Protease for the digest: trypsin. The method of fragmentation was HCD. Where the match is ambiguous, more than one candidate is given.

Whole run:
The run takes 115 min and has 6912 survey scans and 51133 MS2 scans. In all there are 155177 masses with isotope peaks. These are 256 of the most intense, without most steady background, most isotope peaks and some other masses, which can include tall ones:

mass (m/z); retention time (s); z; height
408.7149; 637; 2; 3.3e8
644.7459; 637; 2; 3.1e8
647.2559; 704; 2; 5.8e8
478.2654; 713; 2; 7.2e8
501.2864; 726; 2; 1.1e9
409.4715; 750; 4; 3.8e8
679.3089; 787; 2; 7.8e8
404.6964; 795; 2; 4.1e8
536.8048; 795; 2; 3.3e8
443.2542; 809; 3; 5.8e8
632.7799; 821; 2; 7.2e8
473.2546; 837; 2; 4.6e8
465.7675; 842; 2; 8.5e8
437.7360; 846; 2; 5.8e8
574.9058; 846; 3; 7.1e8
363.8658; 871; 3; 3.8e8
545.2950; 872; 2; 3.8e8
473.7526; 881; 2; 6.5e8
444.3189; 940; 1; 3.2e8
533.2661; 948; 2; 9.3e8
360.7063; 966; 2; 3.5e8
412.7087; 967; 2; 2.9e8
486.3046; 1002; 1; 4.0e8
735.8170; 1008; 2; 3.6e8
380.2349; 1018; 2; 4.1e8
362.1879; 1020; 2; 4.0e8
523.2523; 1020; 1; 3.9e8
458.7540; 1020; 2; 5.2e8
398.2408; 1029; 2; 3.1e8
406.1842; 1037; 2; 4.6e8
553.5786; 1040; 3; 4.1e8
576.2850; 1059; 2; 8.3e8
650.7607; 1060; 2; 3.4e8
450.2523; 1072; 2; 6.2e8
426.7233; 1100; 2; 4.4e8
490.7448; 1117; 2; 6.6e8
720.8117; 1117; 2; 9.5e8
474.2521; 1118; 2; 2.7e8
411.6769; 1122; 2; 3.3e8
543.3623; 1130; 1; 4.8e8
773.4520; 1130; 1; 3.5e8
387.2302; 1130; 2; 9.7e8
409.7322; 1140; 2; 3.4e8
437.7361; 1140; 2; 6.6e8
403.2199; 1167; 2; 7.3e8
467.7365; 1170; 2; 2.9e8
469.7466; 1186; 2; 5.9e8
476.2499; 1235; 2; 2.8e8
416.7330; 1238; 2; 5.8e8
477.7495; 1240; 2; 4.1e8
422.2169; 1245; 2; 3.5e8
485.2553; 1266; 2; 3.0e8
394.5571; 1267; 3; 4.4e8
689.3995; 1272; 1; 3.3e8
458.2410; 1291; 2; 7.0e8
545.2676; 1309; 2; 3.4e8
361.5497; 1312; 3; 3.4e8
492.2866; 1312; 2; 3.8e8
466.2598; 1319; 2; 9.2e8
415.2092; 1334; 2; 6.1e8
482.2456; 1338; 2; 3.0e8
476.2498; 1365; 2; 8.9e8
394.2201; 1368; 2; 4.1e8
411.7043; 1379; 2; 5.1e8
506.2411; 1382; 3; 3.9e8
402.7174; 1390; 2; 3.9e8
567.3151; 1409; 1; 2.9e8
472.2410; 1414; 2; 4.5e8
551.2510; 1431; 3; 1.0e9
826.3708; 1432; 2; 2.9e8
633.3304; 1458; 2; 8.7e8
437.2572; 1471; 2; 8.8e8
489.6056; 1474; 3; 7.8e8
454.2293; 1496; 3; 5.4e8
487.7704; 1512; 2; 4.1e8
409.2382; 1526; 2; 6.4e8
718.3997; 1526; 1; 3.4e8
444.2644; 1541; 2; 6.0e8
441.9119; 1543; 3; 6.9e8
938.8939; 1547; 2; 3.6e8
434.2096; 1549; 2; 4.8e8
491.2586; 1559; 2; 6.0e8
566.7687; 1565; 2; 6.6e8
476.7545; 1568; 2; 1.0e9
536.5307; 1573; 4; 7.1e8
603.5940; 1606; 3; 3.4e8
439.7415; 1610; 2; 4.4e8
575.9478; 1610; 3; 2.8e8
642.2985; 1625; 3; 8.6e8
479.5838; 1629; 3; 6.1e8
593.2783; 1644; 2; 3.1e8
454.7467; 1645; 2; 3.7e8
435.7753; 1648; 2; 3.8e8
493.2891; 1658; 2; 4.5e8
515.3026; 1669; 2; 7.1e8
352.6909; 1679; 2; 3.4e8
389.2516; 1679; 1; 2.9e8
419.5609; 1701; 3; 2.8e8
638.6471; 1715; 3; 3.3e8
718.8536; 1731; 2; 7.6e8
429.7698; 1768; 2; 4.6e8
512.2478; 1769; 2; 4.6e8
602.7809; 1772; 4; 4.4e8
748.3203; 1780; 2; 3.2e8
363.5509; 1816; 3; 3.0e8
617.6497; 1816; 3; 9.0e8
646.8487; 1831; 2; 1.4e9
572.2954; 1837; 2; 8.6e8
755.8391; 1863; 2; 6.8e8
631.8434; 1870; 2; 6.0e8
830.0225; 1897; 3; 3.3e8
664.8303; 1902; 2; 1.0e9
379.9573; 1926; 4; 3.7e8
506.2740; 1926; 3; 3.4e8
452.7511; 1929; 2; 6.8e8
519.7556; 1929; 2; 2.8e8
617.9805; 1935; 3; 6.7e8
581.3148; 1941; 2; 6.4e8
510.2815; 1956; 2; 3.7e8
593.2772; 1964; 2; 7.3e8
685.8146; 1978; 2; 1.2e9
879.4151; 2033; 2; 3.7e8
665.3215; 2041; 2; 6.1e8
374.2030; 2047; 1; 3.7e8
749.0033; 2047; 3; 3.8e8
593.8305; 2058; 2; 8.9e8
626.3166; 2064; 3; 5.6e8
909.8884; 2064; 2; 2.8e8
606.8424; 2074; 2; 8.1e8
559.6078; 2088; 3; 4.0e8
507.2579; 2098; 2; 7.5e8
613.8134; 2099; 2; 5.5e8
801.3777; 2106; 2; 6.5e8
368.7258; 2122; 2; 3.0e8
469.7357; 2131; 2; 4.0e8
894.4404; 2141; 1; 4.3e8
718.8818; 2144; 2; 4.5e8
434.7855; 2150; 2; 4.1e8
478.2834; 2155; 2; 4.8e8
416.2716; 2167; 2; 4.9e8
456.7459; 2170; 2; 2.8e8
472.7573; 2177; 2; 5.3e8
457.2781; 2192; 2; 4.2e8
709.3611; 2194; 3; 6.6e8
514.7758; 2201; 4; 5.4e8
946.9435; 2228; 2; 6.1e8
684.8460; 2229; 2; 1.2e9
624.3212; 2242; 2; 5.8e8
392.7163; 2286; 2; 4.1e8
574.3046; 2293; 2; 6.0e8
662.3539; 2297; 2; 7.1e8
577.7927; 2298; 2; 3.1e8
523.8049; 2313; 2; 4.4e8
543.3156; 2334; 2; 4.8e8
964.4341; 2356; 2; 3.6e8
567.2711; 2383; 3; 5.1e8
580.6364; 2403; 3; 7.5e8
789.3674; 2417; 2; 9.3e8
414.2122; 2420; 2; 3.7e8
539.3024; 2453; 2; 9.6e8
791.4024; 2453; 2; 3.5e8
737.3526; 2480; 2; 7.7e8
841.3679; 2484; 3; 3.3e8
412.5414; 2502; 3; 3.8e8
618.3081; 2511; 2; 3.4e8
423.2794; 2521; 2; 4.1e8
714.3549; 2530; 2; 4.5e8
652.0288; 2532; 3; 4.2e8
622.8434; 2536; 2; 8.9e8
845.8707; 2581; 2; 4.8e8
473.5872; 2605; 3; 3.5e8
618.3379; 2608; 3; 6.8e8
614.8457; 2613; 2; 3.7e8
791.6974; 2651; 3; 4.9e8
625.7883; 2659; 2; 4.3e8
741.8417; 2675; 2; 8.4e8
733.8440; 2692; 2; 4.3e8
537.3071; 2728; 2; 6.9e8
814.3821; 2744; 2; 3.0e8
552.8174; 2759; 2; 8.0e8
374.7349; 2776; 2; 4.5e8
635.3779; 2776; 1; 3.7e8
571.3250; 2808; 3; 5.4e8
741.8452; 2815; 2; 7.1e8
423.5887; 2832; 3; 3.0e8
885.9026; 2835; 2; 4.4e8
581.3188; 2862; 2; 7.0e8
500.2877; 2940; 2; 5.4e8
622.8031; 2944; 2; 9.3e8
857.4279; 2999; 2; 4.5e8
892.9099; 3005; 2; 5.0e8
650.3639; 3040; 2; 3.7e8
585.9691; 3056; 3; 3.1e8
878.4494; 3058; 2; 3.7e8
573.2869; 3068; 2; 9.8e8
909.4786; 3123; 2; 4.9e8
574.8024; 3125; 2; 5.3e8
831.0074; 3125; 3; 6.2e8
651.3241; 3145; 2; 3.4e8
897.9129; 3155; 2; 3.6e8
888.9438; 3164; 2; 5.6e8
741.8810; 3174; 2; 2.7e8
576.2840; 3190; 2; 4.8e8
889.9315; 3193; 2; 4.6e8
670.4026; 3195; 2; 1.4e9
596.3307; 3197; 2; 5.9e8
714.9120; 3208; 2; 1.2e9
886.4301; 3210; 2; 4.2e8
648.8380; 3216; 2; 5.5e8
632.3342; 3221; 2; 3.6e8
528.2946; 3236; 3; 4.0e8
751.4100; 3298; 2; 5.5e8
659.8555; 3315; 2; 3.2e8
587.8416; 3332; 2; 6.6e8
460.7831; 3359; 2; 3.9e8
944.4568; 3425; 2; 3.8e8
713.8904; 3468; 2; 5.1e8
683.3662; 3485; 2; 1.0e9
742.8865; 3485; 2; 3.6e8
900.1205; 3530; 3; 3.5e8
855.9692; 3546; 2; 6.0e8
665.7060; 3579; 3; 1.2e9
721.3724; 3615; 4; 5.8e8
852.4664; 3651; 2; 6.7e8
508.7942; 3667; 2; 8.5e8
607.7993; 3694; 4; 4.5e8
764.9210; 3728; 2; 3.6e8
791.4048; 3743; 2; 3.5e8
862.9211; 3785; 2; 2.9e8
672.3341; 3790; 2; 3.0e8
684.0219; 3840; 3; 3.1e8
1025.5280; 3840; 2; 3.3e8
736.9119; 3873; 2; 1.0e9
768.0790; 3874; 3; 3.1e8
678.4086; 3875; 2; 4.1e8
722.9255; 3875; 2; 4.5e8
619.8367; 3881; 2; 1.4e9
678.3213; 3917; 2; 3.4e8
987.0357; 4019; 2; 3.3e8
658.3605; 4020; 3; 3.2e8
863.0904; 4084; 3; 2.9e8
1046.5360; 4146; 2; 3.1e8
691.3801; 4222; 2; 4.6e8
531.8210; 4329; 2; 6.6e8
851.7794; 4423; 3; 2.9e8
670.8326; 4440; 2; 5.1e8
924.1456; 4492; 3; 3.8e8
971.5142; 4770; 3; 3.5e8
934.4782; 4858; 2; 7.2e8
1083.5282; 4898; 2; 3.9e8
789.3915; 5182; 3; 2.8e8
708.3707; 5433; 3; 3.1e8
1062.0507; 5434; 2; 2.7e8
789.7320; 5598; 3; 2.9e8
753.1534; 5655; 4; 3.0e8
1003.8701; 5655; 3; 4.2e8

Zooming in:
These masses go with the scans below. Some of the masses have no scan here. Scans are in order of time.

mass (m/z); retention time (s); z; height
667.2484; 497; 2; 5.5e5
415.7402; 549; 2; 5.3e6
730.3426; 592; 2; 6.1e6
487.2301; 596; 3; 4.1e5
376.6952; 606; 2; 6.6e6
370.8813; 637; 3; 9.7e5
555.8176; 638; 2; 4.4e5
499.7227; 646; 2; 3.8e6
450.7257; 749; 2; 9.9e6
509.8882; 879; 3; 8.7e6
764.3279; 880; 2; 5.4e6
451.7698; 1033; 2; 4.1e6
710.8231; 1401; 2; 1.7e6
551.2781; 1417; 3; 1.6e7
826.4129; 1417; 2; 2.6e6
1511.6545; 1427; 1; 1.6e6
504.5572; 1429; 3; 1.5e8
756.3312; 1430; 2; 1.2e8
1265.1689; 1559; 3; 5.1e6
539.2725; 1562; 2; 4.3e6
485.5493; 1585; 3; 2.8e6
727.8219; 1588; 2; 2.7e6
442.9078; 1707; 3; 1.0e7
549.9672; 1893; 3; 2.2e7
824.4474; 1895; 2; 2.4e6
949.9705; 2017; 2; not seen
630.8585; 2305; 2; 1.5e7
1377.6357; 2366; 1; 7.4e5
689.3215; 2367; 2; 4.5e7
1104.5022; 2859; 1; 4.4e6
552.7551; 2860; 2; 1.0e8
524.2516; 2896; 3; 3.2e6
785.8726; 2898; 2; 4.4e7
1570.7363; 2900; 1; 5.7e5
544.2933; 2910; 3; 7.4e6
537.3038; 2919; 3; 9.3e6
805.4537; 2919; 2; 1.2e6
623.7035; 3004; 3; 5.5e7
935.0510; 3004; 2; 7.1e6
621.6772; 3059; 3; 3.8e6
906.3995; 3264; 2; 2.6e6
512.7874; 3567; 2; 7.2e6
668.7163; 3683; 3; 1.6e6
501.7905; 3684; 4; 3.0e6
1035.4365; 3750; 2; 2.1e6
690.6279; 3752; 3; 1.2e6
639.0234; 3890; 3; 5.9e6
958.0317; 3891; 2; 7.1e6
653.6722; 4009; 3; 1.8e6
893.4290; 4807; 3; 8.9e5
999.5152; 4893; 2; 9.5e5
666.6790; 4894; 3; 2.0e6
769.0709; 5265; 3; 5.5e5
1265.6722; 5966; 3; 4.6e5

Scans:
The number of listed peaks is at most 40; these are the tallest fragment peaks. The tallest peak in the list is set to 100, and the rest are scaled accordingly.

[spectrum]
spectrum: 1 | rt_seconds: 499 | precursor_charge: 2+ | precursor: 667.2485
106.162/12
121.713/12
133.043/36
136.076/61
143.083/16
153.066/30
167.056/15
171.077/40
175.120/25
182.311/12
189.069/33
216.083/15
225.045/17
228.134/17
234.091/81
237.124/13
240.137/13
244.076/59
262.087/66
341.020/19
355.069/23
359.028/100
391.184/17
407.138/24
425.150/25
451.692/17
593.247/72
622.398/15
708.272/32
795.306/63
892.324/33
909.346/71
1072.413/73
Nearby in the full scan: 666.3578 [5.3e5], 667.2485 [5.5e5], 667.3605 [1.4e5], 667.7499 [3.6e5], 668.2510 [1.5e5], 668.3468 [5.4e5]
Annotation:
234.09: a2
1072.41: y9
593.25: y5
909.35: y8
262.09: b2
795.31: y7
136.08: immonium Y
244.08: b2-H2O
133.04: a1
892.32: y8-NH3
708.27: y6
425.15: b3
175.12: y1
407.14: b3-H2O
First choice: C[Carbamidomethyl]TYNSDC[Carbamidomethyl]GSNR (prob. 0.99)

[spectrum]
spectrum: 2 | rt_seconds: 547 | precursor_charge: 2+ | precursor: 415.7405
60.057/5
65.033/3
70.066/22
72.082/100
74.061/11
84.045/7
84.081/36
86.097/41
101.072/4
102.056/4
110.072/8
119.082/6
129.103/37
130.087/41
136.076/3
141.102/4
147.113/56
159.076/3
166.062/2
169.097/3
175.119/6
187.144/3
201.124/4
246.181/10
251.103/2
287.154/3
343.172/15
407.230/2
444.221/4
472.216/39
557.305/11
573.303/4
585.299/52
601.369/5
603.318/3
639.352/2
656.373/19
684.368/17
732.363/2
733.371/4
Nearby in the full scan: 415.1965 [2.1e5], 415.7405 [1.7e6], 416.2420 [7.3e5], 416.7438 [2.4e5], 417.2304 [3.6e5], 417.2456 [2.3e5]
Annotation:
72.08: immonium V
147.11: y1
585.30: b5
130.09: y1-NH3
86.10: immonium L/I
472.22: b4
129.10: y1-H2O
84.08: immonium K-NH3
656.37: a6
684.37: b6
343.17: b3
557.31: a5
246.18: y2
84.05: immonium E-H2O
102.06: immonium E
444.22: a4
407.23: precursor-NH3++
First choice: RADELVK (prob. 0.90)

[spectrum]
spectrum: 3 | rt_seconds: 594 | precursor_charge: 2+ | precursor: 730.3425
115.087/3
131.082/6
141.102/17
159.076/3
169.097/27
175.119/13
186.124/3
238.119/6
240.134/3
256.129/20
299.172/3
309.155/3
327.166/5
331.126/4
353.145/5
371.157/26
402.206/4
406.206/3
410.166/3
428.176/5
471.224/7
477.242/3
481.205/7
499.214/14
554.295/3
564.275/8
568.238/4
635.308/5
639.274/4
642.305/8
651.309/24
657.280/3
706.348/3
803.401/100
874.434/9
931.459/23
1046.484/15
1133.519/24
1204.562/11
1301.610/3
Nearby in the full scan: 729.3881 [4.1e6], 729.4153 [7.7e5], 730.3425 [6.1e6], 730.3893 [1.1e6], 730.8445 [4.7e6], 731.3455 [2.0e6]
Annotation:
803.40: y9
169.10: int AP
371.16: int PASD
651.31: y15++
1133.52: y13
931.46: y11
256.13: b3
141.10: int AP-CO
1046.48: y12
499.21: int PASDGA
175.12: y1
1204.56: y14
874.43: y10
642.31: y15-H2O++
564.28: y6
238.12: b3-H2O
131.08: a2
327.17: b4
428.18: int PASDG
635.31: y7
331.13: int ASDG
639.27: b8-H2O
402.21: y9++
568.24: b7-H2O
706.35: y8
159.08: b2
1301.61: y15
657.28: b8
299.17: a4
477.24: y5
240.13: int APA
406.21: y4
309.16: b4-H2O
First choice: SAPASDGAPAASAGSSR (prob. 0.99)

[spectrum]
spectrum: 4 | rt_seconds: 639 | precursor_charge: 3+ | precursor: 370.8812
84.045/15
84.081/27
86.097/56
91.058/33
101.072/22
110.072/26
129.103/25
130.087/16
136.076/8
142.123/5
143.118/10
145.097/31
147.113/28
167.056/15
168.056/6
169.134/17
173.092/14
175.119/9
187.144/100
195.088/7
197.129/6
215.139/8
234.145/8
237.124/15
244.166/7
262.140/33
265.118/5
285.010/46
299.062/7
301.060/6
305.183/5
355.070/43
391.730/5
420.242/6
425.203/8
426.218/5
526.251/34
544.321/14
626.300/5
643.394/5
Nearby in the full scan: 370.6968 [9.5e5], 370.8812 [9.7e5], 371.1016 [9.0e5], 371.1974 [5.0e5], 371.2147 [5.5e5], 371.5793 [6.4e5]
Annotation:
86.10: immonium L/I
145.10: a2
147.11: y1
84.08: immonium K-NH3
110.07: immonium H
129.10: y1-H2O
101.07: immonium Q
130.09: y1-NH3
84.05: immonium Q-NH3
173.09: b2
234.15: y2
244.17: a3
420.24: y8++
391.73: y7++
305.18: y3
First choice: TAVGHQIVASK (prob. 0.99)

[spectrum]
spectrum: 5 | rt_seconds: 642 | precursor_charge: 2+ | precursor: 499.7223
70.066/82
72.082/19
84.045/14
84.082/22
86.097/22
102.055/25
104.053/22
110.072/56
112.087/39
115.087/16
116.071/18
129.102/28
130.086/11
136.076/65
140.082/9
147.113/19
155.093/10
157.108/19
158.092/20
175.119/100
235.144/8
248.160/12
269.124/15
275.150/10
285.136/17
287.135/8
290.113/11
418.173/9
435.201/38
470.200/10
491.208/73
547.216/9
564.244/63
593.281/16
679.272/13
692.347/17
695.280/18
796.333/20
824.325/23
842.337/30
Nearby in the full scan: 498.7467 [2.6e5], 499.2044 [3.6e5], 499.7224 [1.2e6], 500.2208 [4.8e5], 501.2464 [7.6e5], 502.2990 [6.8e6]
Annotation:
175.12: y1
491.21: precursor-NH3++
136.08: immonium Y
564.24: b4
112.09: immonium R-NH3
435.20: b3
842.34: y6
102.06: immonium E
824.33: b6
104.05: immonium M
158.09: y1-NH3
796.33: a6
157.11: y1-H2O
695.28: b5
84.05: immonium E-H2O
679.27: y5
418.17: b3-NH3
547.22: b4-NH3
287.14: y2-NH3
First choice: RYDEMER (prob. 0.99)

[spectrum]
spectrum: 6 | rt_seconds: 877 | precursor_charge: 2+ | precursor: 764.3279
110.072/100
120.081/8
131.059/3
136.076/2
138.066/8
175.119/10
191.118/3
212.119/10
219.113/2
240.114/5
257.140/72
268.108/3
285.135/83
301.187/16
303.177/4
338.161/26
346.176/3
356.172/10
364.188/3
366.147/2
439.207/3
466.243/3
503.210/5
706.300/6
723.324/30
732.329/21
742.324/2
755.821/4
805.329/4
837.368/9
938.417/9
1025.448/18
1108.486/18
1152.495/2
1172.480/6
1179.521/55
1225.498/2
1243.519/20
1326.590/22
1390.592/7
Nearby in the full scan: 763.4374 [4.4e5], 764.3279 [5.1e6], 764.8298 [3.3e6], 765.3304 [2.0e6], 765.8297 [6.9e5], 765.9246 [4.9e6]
Annotation:
110.07: immonium H
285.14: b2
257.14: a2
1179.52: y10-CH4SO
723.32: y5
338.16: b3-H2O
1326.59: y11-CH4SO
732.33: precursor-CH4SO++
1243.52: y10
1025.45: y8
1108.49: y9-CH4SO
175.12: y1
356.17: b3
837.37: y6
938.42: y7
120.08: immonium F
1390.59: y11
1172.48: y9
706.30: y5-NH3
503.21: b4
755.82: precursor-NH3++
303.18: y2
805.33: b7
466.24: y3
191.12: int FA-CO
439.21: b4-CH4SO
219.11: int FA
366.15: int FAM[Oxidation]
136.08: immonium Y
First choice: HFAM[Oxidation]STNPC[Carbamidomethyl]YQR (prob. 0.99)

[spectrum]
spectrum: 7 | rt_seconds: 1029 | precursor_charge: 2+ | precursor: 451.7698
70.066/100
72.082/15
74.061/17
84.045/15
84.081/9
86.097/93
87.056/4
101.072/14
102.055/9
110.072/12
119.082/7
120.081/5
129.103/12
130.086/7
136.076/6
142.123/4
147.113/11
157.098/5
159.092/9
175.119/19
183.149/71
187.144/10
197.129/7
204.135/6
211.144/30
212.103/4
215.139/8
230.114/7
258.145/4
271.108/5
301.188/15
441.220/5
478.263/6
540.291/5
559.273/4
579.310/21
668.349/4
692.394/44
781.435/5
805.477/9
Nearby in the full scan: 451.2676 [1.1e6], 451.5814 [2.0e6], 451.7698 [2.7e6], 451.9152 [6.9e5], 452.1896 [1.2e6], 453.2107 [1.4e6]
Annotation:
70.07: immonium P
86.10: immonium L/I
183.15: a2
692.39: y6
211.14: b2
579.31: y5
175.12: y1
74.06: immonium T
805.48: y7
478.26: y4
First choice: PIITTTTR (prob. 0.99)
Another precursor seems to contribute: LTQTQLQVHER, 3+, precursor 451.58. Ions: b2 215.14, y3 441.22, y4 540.29, y5 668.35, y6 781.44

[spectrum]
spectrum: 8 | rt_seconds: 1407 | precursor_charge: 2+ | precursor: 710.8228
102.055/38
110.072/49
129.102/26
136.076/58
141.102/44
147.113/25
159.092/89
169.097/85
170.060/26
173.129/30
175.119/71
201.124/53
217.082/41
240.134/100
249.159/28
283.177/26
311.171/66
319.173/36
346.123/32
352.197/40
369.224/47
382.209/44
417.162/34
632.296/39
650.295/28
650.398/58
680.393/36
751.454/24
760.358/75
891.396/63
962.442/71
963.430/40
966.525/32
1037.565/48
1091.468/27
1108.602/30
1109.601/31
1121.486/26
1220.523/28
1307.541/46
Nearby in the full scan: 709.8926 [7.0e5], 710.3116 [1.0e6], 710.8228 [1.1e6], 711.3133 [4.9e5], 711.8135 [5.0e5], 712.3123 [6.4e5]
Annotation:
760.36: y6
962.44: y8
175.12: y1
891.40: y7
201.12: b2
1307.54: y11
632.30: y5
102.06: immonium E
417.16: int SEEA
346.12: int SEE
173.13: a2
1220.52: y10
1091.47: y9
First choice: ISEEAMQEQAER (prob. 0.99)

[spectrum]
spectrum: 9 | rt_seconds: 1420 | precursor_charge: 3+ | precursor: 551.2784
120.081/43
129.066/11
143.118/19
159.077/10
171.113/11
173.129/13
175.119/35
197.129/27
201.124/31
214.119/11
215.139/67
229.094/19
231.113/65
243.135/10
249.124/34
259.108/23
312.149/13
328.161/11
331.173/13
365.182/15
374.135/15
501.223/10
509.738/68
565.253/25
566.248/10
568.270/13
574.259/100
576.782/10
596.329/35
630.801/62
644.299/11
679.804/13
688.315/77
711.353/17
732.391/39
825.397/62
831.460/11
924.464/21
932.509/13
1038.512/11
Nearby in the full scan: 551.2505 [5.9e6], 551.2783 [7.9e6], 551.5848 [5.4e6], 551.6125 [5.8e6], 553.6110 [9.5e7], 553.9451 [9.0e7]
Annotation:
215.14: a2
825.40: y7
175.12: y1
596.33: y5
924.46: y8
711.35: y6
568.27: y10-NH3++
328.16: int VNN
1038.51: y9
243.14: b2
576.78: y10++
First choice: EISAVNNVNDGNLHR (prob. 0.99)

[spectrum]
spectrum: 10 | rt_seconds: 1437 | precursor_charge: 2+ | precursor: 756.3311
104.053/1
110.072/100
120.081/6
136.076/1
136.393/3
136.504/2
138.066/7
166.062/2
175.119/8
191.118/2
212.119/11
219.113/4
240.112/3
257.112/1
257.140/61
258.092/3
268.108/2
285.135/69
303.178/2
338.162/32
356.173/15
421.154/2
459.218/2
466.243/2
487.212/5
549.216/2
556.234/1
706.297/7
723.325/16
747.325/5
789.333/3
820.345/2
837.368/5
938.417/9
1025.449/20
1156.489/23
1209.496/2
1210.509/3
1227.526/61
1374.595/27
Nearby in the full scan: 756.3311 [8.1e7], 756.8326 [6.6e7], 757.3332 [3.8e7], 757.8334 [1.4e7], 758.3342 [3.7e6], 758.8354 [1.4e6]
Compared with scan 6, the neutral mass is about 15.99 Da lighter. The peaks in common include that scan's b3, y1, y2, y3, y5, y6, y7 and y8. Moved by the same mass: that scan's b4 to 487.21, b7 to 789.33, y9 to 1156.49, y10 to 1227.53, y11 to 1374.60.
Annotation:
110.07: immonium H
285.14: b2
1227.53: y10
257.14: a2
338.16: b3-H2O
1374.60: y11
1156.49: y9
1025.45: y8
723.33: y5
356.17: b3
938.42: y7
175.12: y1
706.30: y5-NH3
120.08: immonium F
837.37: y6
487.21: b4
747.33: precursor-H2O++
219.11: int FA
258.09: int PC[Carbamidomethyl]
789.33: b7
1210.51: y10-NH3
191.12: int FA-CO
820.35: y6-NH3
303.18: y2
466.24: y3
421.15: int PC[Carbamidomethyl]Y
459.22: a4
549.22: int PC[Carbamidomethyl]YQ
104.05: immonium M
136.08: immonium Y
556.23: b5-H2O
First choice: HFAMSTNPC[Carbamidomethyl]YQR (prob. 0.99)

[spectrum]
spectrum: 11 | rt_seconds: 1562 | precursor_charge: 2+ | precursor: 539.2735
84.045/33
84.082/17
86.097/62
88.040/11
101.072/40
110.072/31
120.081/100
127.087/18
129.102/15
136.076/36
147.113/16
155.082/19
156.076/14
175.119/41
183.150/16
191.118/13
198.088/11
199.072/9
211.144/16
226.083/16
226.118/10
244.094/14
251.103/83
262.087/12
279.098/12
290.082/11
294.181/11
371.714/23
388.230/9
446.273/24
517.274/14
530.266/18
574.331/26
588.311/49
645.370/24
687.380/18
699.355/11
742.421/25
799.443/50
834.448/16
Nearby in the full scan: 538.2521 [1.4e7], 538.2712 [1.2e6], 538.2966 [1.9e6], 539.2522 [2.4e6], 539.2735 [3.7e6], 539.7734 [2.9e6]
Annotation:
120.08: immonium F
588.31: y5
175.12: y1
101.07: a1
84.05: immonium E-H2O
530.27: precursor-H2O++
687.38: y6
226.08: b2-H2O
834.45: y7
517.27: y4
244.09: b2
88.04: immonium D
388.23: y3
First choice: QDFVAENVR (prob. 0.95)
Another precursor seems to contribute: DYGPAQSALR, 2+, precursor 539.27. Ions: b2 279.10, y4 446.27, y5 574.33, y6 645.37, y7 742.42, y8 799.44

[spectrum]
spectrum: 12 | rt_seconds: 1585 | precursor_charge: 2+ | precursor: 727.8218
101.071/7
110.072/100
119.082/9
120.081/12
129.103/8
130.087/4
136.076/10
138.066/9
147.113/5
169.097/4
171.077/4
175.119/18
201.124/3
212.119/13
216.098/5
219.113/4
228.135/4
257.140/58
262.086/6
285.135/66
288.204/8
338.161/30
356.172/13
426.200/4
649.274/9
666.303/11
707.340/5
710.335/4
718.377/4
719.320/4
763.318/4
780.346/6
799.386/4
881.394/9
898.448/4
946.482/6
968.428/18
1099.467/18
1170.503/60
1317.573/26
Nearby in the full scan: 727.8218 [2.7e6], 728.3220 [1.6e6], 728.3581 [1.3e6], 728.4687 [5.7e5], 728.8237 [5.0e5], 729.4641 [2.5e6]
Relative to scan 10, this peptide measures about 57.02 Da lighter. Recurring here: that scan's b2, b3 and y1. Moved by the same mass: that scan's y5 to 666.30, y6 to 780.35, y7 to 881.39, y8 to 968.43, y9 to 1099.47.
Annotation:
110.07: immonium H
285.14: b2
1170.50: y10
257.14: a2
338.16: b3-H2O
1317.57: y11
968.43: y8
1099.47: y9
175.12: y1
356.17: b3
120.08: immonium F
666.30: y5
136.08: immonium Y
881.39: y7
649.27: y5-NH3
101.07: immonium Q
780.35: y6
216.10: int TN
219.11: int FA
763.32: y6-NH3
First choice: HFAMSTNPCYQR (prob. 0.99)

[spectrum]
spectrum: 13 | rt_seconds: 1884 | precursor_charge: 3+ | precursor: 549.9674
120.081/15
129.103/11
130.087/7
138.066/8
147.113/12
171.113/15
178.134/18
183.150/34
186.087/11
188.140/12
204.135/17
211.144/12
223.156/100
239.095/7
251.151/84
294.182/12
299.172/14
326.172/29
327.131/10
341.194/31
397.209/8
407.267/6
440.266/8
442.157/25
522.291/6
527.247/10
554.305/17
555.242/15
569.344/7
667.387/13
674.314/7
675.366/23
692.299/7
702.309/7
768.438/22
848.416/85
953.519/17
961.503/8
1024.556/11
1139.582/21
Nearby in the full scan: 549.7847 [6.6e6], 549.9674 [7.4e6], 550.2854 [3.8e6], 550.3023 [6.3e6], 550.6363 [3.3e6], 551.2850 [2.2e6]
Annotation:
341.19: y3
326.17: int PLD
675.37: y13++
768.44: y7
1139.58: y11
554.31: y5
204.14: y2
953.52: y9
171.11: b2
299.17: b3
667.39: y6
147.11: y1
1024.56: y10
129.10: y1-H2O
397.21: int PLDA
440.27: y4
130.09: y1-NH3
First choice: LGQPLDAGQTLNVHGK (prob. 0.99)
Another precursor seems to contribute: HLPNDDLFK, 2+, precursor 549.78. Ions: b2 251.15, y2 294.18, y3 407.27, y4 522.29, b6 692.30, y7 848.42, y8 961.50

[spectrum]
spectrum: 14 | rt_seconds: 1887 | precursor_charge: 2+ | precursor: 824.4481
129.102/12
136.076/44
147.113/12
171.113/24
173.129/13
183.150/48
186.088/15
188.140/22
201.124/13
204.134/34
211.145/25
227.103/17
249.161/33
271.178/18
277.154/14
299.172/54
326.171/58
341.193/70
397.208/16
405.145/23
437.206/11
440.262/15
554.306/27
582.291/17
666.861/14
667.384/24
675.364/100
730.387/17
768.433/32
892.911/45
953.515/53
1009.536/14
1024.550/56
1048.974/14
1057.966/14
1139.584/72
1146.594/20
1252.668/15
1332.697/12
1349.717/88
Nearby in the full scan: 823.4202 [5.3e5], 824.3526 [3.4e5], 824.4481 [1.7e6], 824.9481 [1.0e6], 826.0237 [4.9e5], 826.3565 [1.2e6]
Same neutral mass as scan 13, at another charge and at about the same time. Recurring here: scan 13's y4, y5, y6, y7, y9, y10, y11 and y13++.
Annotation:
675.36: y13++
1349.72: y13
1139.58: y11
341.19: y3
326.17: int PLD
1024.55: y10
299.17: b3
953.52: y9
183.15: int PL-CO
204.13: y2
768.43: y7
554.31: y5
211.15: int PL
667.38: y6
171.11: b2
271.18: a3
730.39: y14-H2O++
582.29: int PLDAGQ
397.21: int PLDA
1252.67: y12
186.09: int GQ
440.26: y4
1332.70: y13-NH3
129.10: y1-H2O
147.11: y1
First choice: LGQPLDAGQTLNVHGK (prob. 0.99)

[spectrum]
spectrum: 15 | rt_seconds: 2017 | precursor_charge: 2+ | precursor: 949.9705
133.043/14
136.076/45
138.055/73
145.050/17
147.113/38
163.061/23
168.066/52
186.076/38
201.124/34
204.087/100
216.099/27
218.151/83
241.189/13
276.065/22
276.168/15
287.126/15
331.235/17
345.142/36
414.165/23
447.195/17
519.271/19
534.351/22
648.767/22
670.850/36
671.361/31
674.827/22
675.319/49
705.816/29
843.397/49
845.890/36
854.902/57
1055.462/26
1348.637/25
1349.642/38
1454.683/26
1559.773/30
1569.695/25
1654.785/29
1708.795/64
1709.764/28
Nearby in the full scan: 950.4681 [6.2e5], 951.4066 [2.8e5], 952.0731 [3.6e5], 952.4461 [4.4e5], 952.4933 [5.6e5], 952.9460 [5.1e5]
Annotation:
218.15: y2
843.40: b9
136.08: immonium Y
147.11: y1
670.85: y13++
345.14: b4
201.12: y2-NH3
705.82: b14++
216.10: b3
414.17: int SYY
331.24: y3
First choice: SGAEVDAGRPGSYYASIAK (prob. 0.90)

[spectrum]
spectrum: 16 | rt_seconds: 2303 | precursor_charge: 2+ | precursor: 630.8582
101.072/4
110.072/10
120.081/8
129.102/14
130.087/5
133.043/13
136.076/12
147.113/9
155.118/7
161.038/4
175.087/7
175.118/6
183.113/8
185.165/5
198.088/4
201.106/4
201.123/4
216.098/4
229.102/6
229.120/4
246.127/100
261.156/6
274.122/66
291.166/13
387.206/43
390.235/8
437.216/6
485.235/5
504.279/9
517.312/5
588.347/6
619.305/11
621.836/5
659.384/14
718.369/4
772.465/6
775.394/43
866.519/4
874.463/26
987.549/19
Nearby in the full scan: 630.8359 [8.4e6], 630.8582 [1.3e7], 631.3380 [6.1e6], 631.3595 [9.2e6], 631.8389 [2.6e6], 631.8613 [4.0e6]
Annotation:
129.10: y1-H2O
110.07: immonium H
147.11: y1
261.16: y2
437.22: b4
130.09: y1-NH3
201.12: a2
229.12: b2
First choice: DLAHIHTVINK (prob. 0.65)

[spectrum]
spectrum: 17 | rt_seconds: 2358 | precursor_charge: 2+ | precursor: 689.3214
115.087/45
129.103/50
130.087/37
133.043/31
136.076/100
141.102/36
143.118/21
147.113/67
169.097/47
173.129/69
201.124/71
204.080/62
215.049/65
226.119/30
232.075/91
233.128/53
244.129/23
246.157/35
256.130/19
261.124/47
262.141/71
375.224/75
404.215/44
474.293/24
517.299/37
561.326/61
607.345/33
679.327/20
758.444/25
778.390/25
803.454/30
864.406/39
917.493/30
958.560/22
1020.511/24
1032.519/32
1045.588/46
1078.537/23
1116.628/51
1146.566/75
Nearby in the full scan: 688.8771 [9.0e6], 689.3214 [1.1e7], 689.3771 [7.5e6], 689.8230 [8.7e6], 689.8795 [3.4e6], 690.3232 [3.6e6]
Annotation:
232.08: b2
375.22: y3
1146.57: y10
262.14: y2
147.11: y1
204.08: a2
561.33: y5
129.10: y1-H2O
130.09: y1-NH3
1032.52: y9
133.04: immonium C(cam)
917.49: y8
803.45: y7
474.29: y4
244.13: y2-H2O
First choice: AC[Carbamidomethyl]NDNLESVLDK (prob. 0.99)

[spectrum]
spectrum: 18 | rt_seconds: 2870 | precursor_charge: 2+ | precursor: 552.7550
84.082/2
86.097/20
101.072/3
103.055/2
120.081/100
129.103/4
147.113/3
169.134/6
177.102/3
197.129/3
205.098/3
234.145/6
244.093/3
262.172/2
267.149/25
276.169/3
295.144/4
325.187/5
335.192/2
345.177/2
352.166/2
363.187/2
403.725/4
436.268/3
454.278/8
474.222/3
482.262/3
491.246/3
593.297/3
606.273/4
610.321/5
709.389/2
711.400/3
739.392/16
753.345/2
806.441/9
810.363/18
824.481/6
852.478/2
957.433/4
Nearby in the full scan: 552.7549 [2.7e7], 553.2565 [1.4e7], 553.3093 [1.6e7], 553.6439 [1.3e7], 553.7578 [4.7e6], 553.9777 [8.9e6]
Annotation:
120.08: immonium F
267.15: a2
810.36: y7
234.15: y2
606.27: y5
129.10: y1-H2O
957.43: y8
295.14: b2
491.25: y4
147.11: y1
205.10: int FG
177.10: int FG-CO
244.09: int DQ
474.22: y4-NH3
101.07: immonium Q
345.18: y3-H2O
84.08: immonium K-NH3
753.35: y6
363.19: y3
352.17: b3
First choice: FFGFDQESK (prob. 0.99)
Another precursor seems to contribute: RVPTPMGLPVQFTSK, 3+, precursor 553.31. Ions: y3 335.19, b4 454.28, y4 482.26, y5 610.32, y6 709.39, b7 739.39, y7 806.44, b8 852.48

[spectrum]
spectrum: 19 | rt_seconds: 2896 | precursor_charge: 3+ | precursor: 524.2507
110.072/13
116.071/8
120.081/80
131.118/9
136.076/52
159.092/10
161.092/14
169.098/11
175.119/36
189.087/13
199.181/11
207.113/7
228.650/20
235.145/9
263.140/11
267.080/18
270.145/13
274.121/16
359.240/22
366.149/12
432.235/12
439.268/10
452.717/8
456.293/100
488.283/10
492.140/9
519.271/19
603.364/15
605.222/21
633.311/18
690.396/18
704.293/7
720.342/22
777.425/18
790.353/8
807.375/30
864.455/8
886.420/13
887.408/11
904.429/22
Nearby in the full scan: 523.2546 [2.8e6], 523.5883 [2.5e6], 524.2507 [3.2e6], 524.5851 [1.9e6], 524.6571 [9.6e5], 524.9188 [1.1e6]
Annotation:
136.08: immonium Y
175.12: y1
807.38: y7
720.34: y6
904.43: y8
519.27: y4
633.31: y5
161.09: a2
270.15: b3-H2O
189.09: b2
886.42: y8-H2O
432.24: y3
366.15: int VYC
887.41: y8-NH3
159.09: immonium W
452.72: y8++
790.35: y7-NH3
First choice: TSVYCLPSSNSWAR (prob. 0.99)

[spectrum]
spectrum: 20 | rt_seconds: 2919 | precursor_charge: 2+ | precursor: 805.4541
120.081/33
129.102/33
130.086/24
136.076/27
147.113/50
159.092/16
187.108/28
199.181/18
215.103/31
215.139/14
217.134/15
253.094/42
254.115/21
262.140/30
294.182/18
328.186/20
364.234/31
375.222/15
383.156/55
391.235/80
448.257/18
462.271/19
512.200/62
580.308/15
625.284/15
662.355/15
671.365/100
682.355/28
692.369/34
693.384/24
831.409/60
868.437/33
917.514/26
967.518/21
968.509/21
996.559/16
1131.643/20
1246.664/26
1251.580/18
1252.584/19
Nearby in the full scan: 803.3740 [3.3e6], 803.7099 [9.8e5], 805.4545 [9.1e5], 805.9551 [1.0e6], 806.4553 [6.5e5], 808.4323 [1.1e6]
Annotation:
391.24: y3
147.11: y1
692.37: y13++
120.08: immonium F
129.10: y1-H2O
364.23: b3
1246.66: y12
917.51: y9
693.38: b6
130.09: y1-NH3
1131.64: y11
328.19: int VVE
462.27: y4
199.18: a2
294.18: y2
580.31: b5
662.36: y6
First choice: LLHDTIGVVEAAPFK (prob. 0.99)

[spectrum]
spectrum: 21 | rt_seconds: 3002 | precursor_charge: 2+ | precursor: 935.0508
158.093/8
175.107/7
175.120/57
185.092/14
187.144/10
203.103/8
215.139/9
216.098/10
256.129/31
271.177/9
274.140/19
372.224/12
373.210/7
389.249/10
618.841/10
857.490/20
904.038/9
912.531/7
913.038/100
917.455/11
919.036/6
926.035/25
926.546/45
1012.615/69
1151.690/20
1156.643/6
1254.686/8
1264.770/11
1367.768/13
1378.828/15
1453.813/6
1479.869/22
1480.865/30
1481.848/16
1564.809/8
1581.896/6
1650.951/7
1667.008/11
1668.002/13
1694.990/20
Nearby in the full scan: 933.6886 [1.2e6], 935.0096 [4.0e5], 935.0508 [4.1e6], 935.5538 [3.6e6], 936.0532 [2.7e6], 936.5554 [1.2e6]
Annotation:
1012.62: y9
175.12: y1
926.55: precursor-NH3++
256.13: b3-H2O
1480.87: b14
926.04: precursor-H2O++
1479.87: y13-NH3
1694.99: b16
857.49: b8
1151.69: y10-NH3
274.14: b3
1378.83: y12-NH3
185.09: b2-H2O
1367.77: b13
1668.00: y15 13C
372.22: y3-NH3
1264.77: y11-NH3
1667.01: y15
187.14: int LT-CO
216.10: int TN
389.25: y3
618.84: b12-H2O++
271.18: y2-NH3
215.14: int LT
203.10: b2
158.09: y1-NH3
1254.69: b12
373.21: b4
175.11: a2
1581.90: b15
First choice: TTAVTNLRPNSVLLTIR (prob. 0.99)

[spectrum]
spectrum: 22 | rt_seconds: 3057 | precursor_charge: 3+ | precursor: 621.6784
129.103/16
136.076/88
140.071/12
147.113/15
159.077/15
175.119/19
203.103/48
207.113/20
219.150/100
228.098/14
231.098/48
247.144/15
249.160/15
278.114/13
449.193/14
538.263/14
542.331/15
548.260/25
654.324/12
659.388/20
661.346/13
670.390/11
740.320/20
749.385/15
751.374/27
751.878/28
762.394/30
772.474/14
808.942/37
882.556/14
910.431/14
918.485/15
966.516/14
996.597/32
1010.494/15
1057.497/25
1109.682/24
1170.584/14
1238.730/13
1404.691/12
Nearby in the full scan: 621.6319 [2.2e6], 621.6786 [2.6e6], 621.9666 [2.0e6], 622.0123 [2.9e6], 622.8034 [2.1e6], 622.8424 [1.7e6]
Annotation:
219.15: a2
136.08: immonium Y
808.94: y15++
996.60: y9
1109.68: y10
129.10: y1-H2O
247.14: b2
147.11: y1
542.33: y5
882.56: y8
278.11: int GGY
661.35: b12++
1238.73: y11
670.39: y12++
First choice: FVGGYTELNALRPNLAK (prob. 0.99)
Another precursor seems to contribute: TEMPPHLFAVSDEAYR, 3+, precursor 621.63. Ions: y1 175.12, b2 231.10, y4 538.26, y6 740.32, y8 910.43, y9 1057.50, y10 1170.58, y12 1404.69

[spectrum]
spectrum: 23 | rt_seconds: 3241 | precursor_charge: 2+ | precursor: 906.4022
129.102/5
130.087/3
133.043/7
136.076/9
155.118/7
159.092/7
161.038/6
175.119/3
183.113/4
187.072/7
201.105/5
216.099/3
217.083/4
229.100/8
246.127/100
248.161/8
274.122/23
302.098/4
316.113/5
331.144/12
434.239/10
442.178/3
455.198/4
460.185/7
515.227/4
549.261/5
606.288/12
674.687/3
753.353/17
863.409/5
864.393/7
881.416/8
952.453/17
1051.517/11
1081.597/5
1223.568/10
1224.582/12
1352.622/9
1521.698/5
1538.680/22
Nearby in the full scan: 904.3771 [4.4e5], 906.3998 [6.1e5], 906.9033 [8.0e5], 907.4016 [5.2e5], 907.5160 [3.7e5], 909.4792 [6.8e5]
Annotation:
246.13: a2
274.12: b2
1538.68: y14
753.35: y6
952.45: y8
606.29: y5
1224.58: y11 13C
331.14: b3
1051.52: y9
1223.57: y11
434.24: y3
1352.62: y12
881.42: y7
248.16: y2
864.39: y7-NH3
460.19: b4
133.04: a1
159.09: immonium W
187.07: int GE
316.11: int GEE
129.10: y1-H2O
863.41: y7-H2O
549.26: y4
302.10: int EGD
442.18: b4-H2O
130.09: y1-NH3
First choice: C[Carbamidomethyl]IGEEGDVAQFGDWTK (prob. 0.99)

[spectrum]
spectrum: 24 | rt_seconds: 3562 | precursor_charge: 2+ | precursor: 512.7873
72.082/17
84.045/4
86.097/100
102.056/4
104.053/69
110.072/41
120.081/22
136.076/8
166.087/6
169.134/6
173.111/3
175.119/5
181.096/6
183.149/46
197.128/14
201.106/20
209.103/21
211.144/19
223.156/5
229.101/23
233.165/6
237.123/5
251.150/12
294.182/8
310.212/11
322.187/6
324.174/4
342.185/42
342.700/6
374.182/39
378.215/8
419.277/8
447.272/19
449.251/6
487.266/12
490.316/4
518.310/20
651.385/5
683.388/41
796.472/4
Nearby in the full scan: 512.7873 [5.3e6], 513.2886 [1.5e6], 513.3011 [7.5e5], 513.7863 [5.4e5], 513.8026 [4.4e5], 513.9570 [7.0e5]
Annotation:
86.10: immonium L/I
104.05: immonium M
183.15: int PI-CO
342.19: b3
683.39: y6
110.07: immonium H
374.18: y3
229.10: b2
120.08: immonium F
209.10: int HA
518.31: int PVIHA
201.11: a2
211.14: int PI
447.27: int PVIH
72.08: immonium V
197.13: int PV
251.15: int IH
487.27: y4
310.21: int IPV
166.09: y1
169.13: int PV-CO
322.19: int IHA
237.12: y2
651.39: b6
223.16: int IH-CO
324.17: b3-H2O
796.47: y7
First choice: MPIPVIHAF (prob. 0.99)

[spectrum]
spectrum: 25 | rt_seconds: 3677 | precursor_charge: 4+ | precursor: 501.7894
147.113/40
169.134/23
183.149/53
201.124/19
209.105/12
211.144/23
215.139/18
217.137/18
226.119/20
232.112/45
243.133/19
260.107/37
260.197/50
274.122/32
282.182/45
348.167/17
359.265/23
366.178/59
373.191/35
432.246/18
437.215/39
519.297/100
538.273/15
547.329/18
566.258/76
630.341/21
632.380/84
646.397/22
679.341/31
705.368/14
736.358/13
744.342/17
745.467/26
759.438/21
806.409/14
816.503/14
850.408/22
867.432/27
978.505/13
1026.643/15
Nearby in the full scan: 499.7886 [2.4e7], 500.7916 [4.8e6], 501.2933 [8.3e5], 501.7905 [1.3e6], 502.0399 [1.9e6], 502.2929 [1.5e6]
Annotation:
519.30: y4
632.38: y5
566.26: b5
366.18: b3
183.15: int PI-CO
260.20: y2
232.11: int C[Carbamidomethyl]V-CO
282.18: int PIA
147.11: y1
437.22: b4
260.11: int C[Carbamidomethyl]V
373.19: int LC[Carbamidomethyl]V
274.12: int LC[Carbamidomethyl]
679.34: b6
745.47: y6
359.27: y3
211.14: int PI
850.41: b8
630.34: b12++
243.13: int EI
201.12: a2
215.14: int EI-CO
348.17: b3-H2O
1026.64: y9
816.50: y7
736.36: b7
978.51: b9
209.11: int HA
First choice: DIHAEIGNKPIALLC[Carbamidomethyl]VLK (prob. 0.99)

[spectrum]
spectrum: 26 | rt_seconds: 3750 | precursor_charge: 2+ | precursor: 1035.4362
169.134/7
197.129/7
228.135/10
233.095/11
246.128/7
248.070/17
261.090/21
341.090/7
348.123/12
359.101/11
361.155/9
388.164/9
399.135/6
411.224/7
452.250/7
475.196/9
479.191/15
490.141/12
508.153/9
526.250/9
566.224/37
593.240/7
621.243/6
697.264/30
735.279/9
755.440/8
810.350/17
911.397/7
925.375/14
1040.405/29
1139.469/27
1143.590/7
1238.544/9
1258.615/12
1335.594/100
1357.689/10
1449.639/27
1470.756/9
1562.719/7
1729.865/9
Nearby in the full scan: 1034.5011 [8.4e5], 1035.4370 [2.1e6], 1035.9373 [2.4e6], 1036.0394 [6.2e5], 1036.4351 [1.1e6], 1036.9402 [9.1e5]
Annotation:
1335.59: y12
566.22: y5
697.26: y6
1040.41: y9
1449.64: y13
1139.47: y10
261.09: b2
810.35: y7
248.07: int SC[Carbamidomethyl]
479.19: y4
925.38: y8
490.14: b4-H2O
348.12: b3
233.10: a2
228.14: int LN
508.15: b4
361.16: int SC[Carbamidomethyl]L
526.25: int PVVDD
1238.54: y11
388.16: int C[Carbamidomethyl]LN
735.28: b6
475.20: int SC[Carbamidomethyl]LN
593.24: a5
1562.72: y14
169.13: int PV-CO
197.13: int PV
411.22: int PVVD
621.24: b5
First choice: MESC[Carbamidomethyl]LNPVVDDIMSGC[Carbamidomethyl]DK (prob. 0.99)

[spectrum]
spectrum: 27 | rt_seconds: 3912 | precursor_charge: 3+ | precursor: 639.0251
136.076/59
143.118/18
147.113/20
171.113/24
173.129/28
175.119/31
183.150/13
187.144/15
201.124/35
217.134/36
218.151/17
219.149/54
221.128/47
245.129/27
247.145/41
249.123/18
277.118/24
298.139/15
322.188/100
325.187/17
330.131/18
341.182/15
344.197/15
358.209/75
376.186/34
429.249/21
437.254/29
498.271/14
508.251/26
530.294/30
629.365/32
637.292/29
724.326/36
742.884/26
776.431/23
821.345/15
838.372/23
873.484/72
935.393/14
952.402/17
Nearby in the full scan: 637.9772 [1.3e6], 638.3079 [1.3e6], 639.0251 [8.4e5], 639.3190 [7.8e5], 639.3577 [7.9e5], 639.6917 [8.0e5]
Annotation:
358.21: y3
873.48: y8
629.37: y6
530.29: y5
171.11: b2
776.43: y7
429.25: y4
147.11: y1
143.12: a2
325.19: b4-H2O
344.20: int PFV
341.18: y3-NH3
First choice: VAATVSELTGLPFVTAPNK (prob. 0.90)
Another precursor seems to contribute: VFEVSLGDLNNSEADFR, 3+, precursor 637.98. Ions: y1 175.12, b2 247.15, y2 322.19, b3 376.19, y4 508.25, y5 637.29, y6 724.33, y7 838.37

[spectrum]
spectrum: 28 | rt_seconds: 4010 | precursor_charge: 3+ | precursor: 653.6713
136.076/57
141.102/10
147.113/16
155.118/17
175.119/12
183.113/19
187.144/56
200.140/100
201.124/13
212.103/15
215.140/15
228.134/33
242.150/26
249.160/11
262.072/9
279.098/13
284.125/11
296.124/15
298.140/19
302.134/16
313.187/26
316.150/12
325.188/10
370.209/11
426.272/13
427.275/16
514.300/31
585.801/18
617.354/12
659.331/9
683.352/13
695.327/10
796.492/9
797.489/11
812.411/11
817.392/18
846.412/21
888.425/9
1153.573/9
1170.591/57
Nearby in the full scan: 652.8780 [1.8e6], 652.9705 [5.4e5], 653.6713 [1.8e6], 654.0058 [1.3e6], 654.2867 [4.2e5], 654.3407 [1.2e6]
Annotation:
200.14: a2
136.08: immonium Y
1170.59: y10
228.13: b2
846.41: y7
183.11: int SL-H2O
298.14: int DSL-H2O
585.80: y10++
302.13: int VDS
147.11: y1
212.10: int PN
683.35: y6
201.12: int SL
316.15: int DSL
284.13: int VDS-H2O
325.19: int PNI
1153.57: y10-NH3
659.33: y11++
First choice: NIVDSLFPNIYGNHEVK (prob. 0.90)

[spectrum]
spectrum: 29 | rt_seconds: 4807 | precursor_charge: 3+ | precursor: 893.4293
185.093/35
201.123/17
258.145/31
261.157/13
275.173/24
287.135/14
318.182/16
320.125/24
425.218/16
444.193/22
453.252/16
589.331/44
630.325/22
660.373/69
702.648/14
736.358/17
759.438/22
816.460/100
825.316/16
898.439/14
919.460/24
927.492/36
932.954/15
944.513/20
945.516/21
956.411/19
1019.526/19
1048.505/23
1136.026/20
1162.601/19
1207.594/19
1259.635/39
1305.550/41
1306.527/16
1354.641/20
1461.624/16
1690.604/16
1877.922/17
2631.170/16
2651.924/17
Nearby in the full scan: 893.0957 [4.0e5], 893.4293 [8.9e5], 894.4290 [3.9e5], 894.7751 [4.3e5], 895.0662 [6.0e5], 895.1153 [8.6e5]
Annotation:
816.46: y8
660.37: y6
589.33: y5
1305.55: b11
1259.64: y12
927.49: y9-NH3
185.09: int PS
258.15: y2-NH3
275.17: y2
630.33: y12++
759.44: y7
444.19: int PSMQ
945.52: y9 13C
944.51: y9
1162.60: y11
956.41: b8
318.18: b3
287.14: int ASQ
First choice: LGFYSSWDSFDLPSMQGVASQVQK with an M+1 precursor (prob. 0.90)

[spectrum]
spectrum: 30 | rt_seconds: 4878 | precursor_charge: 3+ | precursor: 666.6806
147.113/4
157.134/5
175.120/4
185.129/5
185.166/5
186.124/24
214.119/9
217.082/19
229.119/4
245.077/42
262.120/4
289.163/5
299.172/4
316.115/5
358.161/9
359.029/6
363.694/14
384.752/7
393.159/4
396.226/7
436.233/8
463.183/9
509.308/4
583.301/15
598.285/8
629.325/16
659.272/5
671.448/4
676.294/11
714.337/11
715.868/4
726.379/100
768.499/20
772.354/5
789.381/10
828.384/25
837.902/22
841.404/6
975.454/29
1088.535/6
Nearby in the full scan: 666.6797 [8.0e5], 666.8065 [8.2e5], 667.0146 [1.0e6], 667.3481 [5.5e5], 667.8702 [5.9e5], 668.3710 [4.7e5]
Annotation:
726.38: y6
245.08: int DE
186.12: a2
217.08: int DE-CO
629.33: y5
363.69: y6++
676.29: b6
789.38: b7
214.12: b2
463.18: int FDEA
841.40: y7
185.13: int AI
316.12: int DEA
772.35: b7-NH3
659.27: b6-NH3
157.13: int AI-CO
229.12: int LD
147.11: y1
First choice: NVFDEAILAALDPPQQEK (prob. 0.90)

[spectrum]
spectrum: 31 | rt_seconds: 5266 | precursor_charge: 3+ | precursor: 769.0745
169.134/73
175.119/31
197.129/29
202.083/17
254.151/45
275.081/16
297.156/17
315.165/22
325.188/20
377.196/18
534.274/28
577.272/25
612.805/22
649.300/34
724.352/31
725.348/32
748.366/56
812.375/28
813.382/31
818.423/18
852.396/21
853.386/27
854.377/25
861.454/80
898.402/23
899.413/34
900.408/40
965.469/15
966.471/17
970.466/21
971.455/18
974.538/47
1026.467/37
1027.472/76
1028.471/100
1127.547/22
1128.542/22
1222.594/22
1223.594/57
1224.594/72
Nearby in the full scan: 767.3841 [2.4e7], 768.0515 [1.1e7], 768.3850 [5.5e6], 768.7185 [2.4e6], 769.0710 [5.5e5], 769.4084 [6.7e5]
Annotation:
861.45: y7
748.37: y6
974.54: y8
649.30: y5
175.12: y1
534.27: y4
315.17: b3
297.16: b3-H2O
202.08: b2
First choice: NSISSATVLAC[Carbamidomethyl]NLLLVDEVMR (prob. 0.90)

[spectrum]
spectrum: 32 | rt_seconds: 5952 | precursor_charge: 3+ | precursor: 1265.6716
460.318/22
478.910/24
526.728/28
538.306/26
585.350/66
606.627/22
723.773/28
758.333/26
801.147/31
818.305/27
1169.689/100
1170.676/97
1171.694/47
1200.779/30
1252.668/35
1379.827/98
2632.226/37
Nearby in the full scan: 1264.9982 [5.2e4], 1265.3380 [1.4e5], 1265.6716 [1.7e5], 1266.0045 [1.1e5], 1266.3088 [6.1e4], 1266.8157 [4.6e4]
Annotation:
1169.69: y11
1379.83: y13
585.35: y11++
460.32: y4
First choice: LSNTLNTLLVDLGLDDDEGTNAEPIPVQNVTASILK with an M+2 precursor (prob. 0.55)

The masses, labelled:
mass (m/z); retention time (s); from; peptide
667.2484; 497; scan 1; C[Carbamidomethyl]TYNSDC[Carbamidomethyl]GSNR
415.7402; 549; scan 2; RADELVK
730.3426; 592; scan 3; SAPASDGAPAASAGSSR
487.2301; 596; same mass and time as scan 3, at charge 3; SAPASDGAPAASAGSSR
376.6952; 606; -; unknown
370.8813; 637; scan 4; TAVGHQIVASK
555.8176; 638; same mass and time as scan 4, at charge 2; TAVGHQIVASK
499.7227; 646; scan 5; RYDEMER
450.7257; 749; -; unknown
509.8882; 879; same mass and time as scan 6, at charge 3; HFAM[Oxidation]STNPC[Carbamidomethyl]YQR
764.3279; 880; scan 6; HFAM[Oxidation]STNPC[Carbamidomethyl]YQR
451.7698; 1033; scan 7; PIITTTTR
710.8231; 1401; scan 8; ISEEAMQEQAER
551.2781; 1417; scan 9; EISAVNNVNDGNLHR
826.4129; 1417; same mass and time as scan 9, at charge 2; EISAVNNVNDGNLHR
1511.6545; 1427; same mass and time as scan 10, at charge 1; HFAMSTNPC[Carbamidomethyl]YQR
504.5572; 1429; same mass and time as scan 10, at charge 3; HFAMSTNPC[Carbamidomethyl]YQR
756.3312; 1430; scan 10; HFAMSTNPC[Carbamidomethyl]YQR
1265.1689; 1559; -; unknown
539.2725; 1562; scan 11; QDFVAENVR
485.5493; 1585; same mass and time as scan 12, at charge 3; HFAMSTNPCYQR
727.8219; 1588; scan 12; HFAMSTNPCYQR
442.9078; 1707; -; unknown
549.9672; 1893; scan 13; LGQPLDAGQTLNVHGK
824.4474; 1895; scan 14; LGQPLDAGQTLNVHGK
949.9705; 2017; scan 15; SGAEVDAGRPGSYYASIAK
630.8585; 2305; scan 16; DLAHIHTVINK (uncertain)
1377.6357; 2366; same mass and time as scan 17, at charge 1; AC[Carbamidomethyl]NDNLESVLDK
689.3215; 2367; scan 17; AC[Carbamidomethyl]NDNLESVLDK
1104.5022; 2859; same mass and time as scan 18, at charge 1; FFGFDQESK
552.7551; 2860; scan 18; FFGFDQESK
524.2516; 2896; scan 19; TSVYCLPSSNSWAR
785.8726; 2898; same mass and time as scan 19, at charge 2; TSVYCLPSSNSWAR
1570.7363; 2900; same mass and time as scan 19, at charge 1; TSVYCLPSSNSWAR
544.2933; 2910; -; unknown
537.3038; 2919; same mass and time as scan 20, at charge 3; LLHDTIGVVEAAPFK
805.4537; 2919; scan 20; LLHDTIGVVEAAPFK
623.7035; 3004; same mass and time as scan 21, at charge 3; TTAVTNLRPNSVLLTIR
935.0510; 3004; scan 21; TTAVTNLRPNSVLLTIR
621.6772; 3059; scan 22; FVGGYTELNALRPNLAK
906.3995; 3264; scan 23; C[Carbamidomethyl]IGEEGDVAQFGDWTK
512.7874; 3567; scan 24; MPIPVIHAF
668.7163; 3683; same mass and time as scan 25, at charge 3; DIHAEIGNKPIALLC[Carbamidomethyl]VLK
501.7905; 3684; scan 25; DIHAEIGNKPIALLC[Carbamidomethyl]VLK
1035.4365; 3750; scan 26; MESC[Carbamidomethyl]LNPVVDDIMSGC[Carbamidomethyl]DK
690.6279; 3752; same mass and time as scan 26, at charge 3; MESC[Carbamidomethyl]LNPVVDDIMSGC[Carbamidomethyl]DK
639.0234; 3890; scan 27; VAATVSELTGLPFVTAPNK
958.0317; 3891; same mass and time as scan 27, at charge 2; VAATVSELTGLPFVTAPNK
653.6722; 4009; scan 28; NIVDSLFPNIYGNHEVK
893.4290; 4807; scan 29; LGFYSSWDSFDLPSMQGVASQVQK with an M+1 precursor
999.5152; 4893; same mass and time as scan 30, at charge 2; NVFDEAILAALDPPQQEK
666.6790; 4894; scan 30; NVFDEAILAALDPPQQEK
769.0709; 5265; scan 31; NSISSATVLAC[Carbamidomethyl]NLLLVDEVMR
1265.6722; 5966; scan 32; LSNTLNTLLVDLGLDDDEGTNAEPIPVQNVTASILK with an M+2 precursor (uncertain)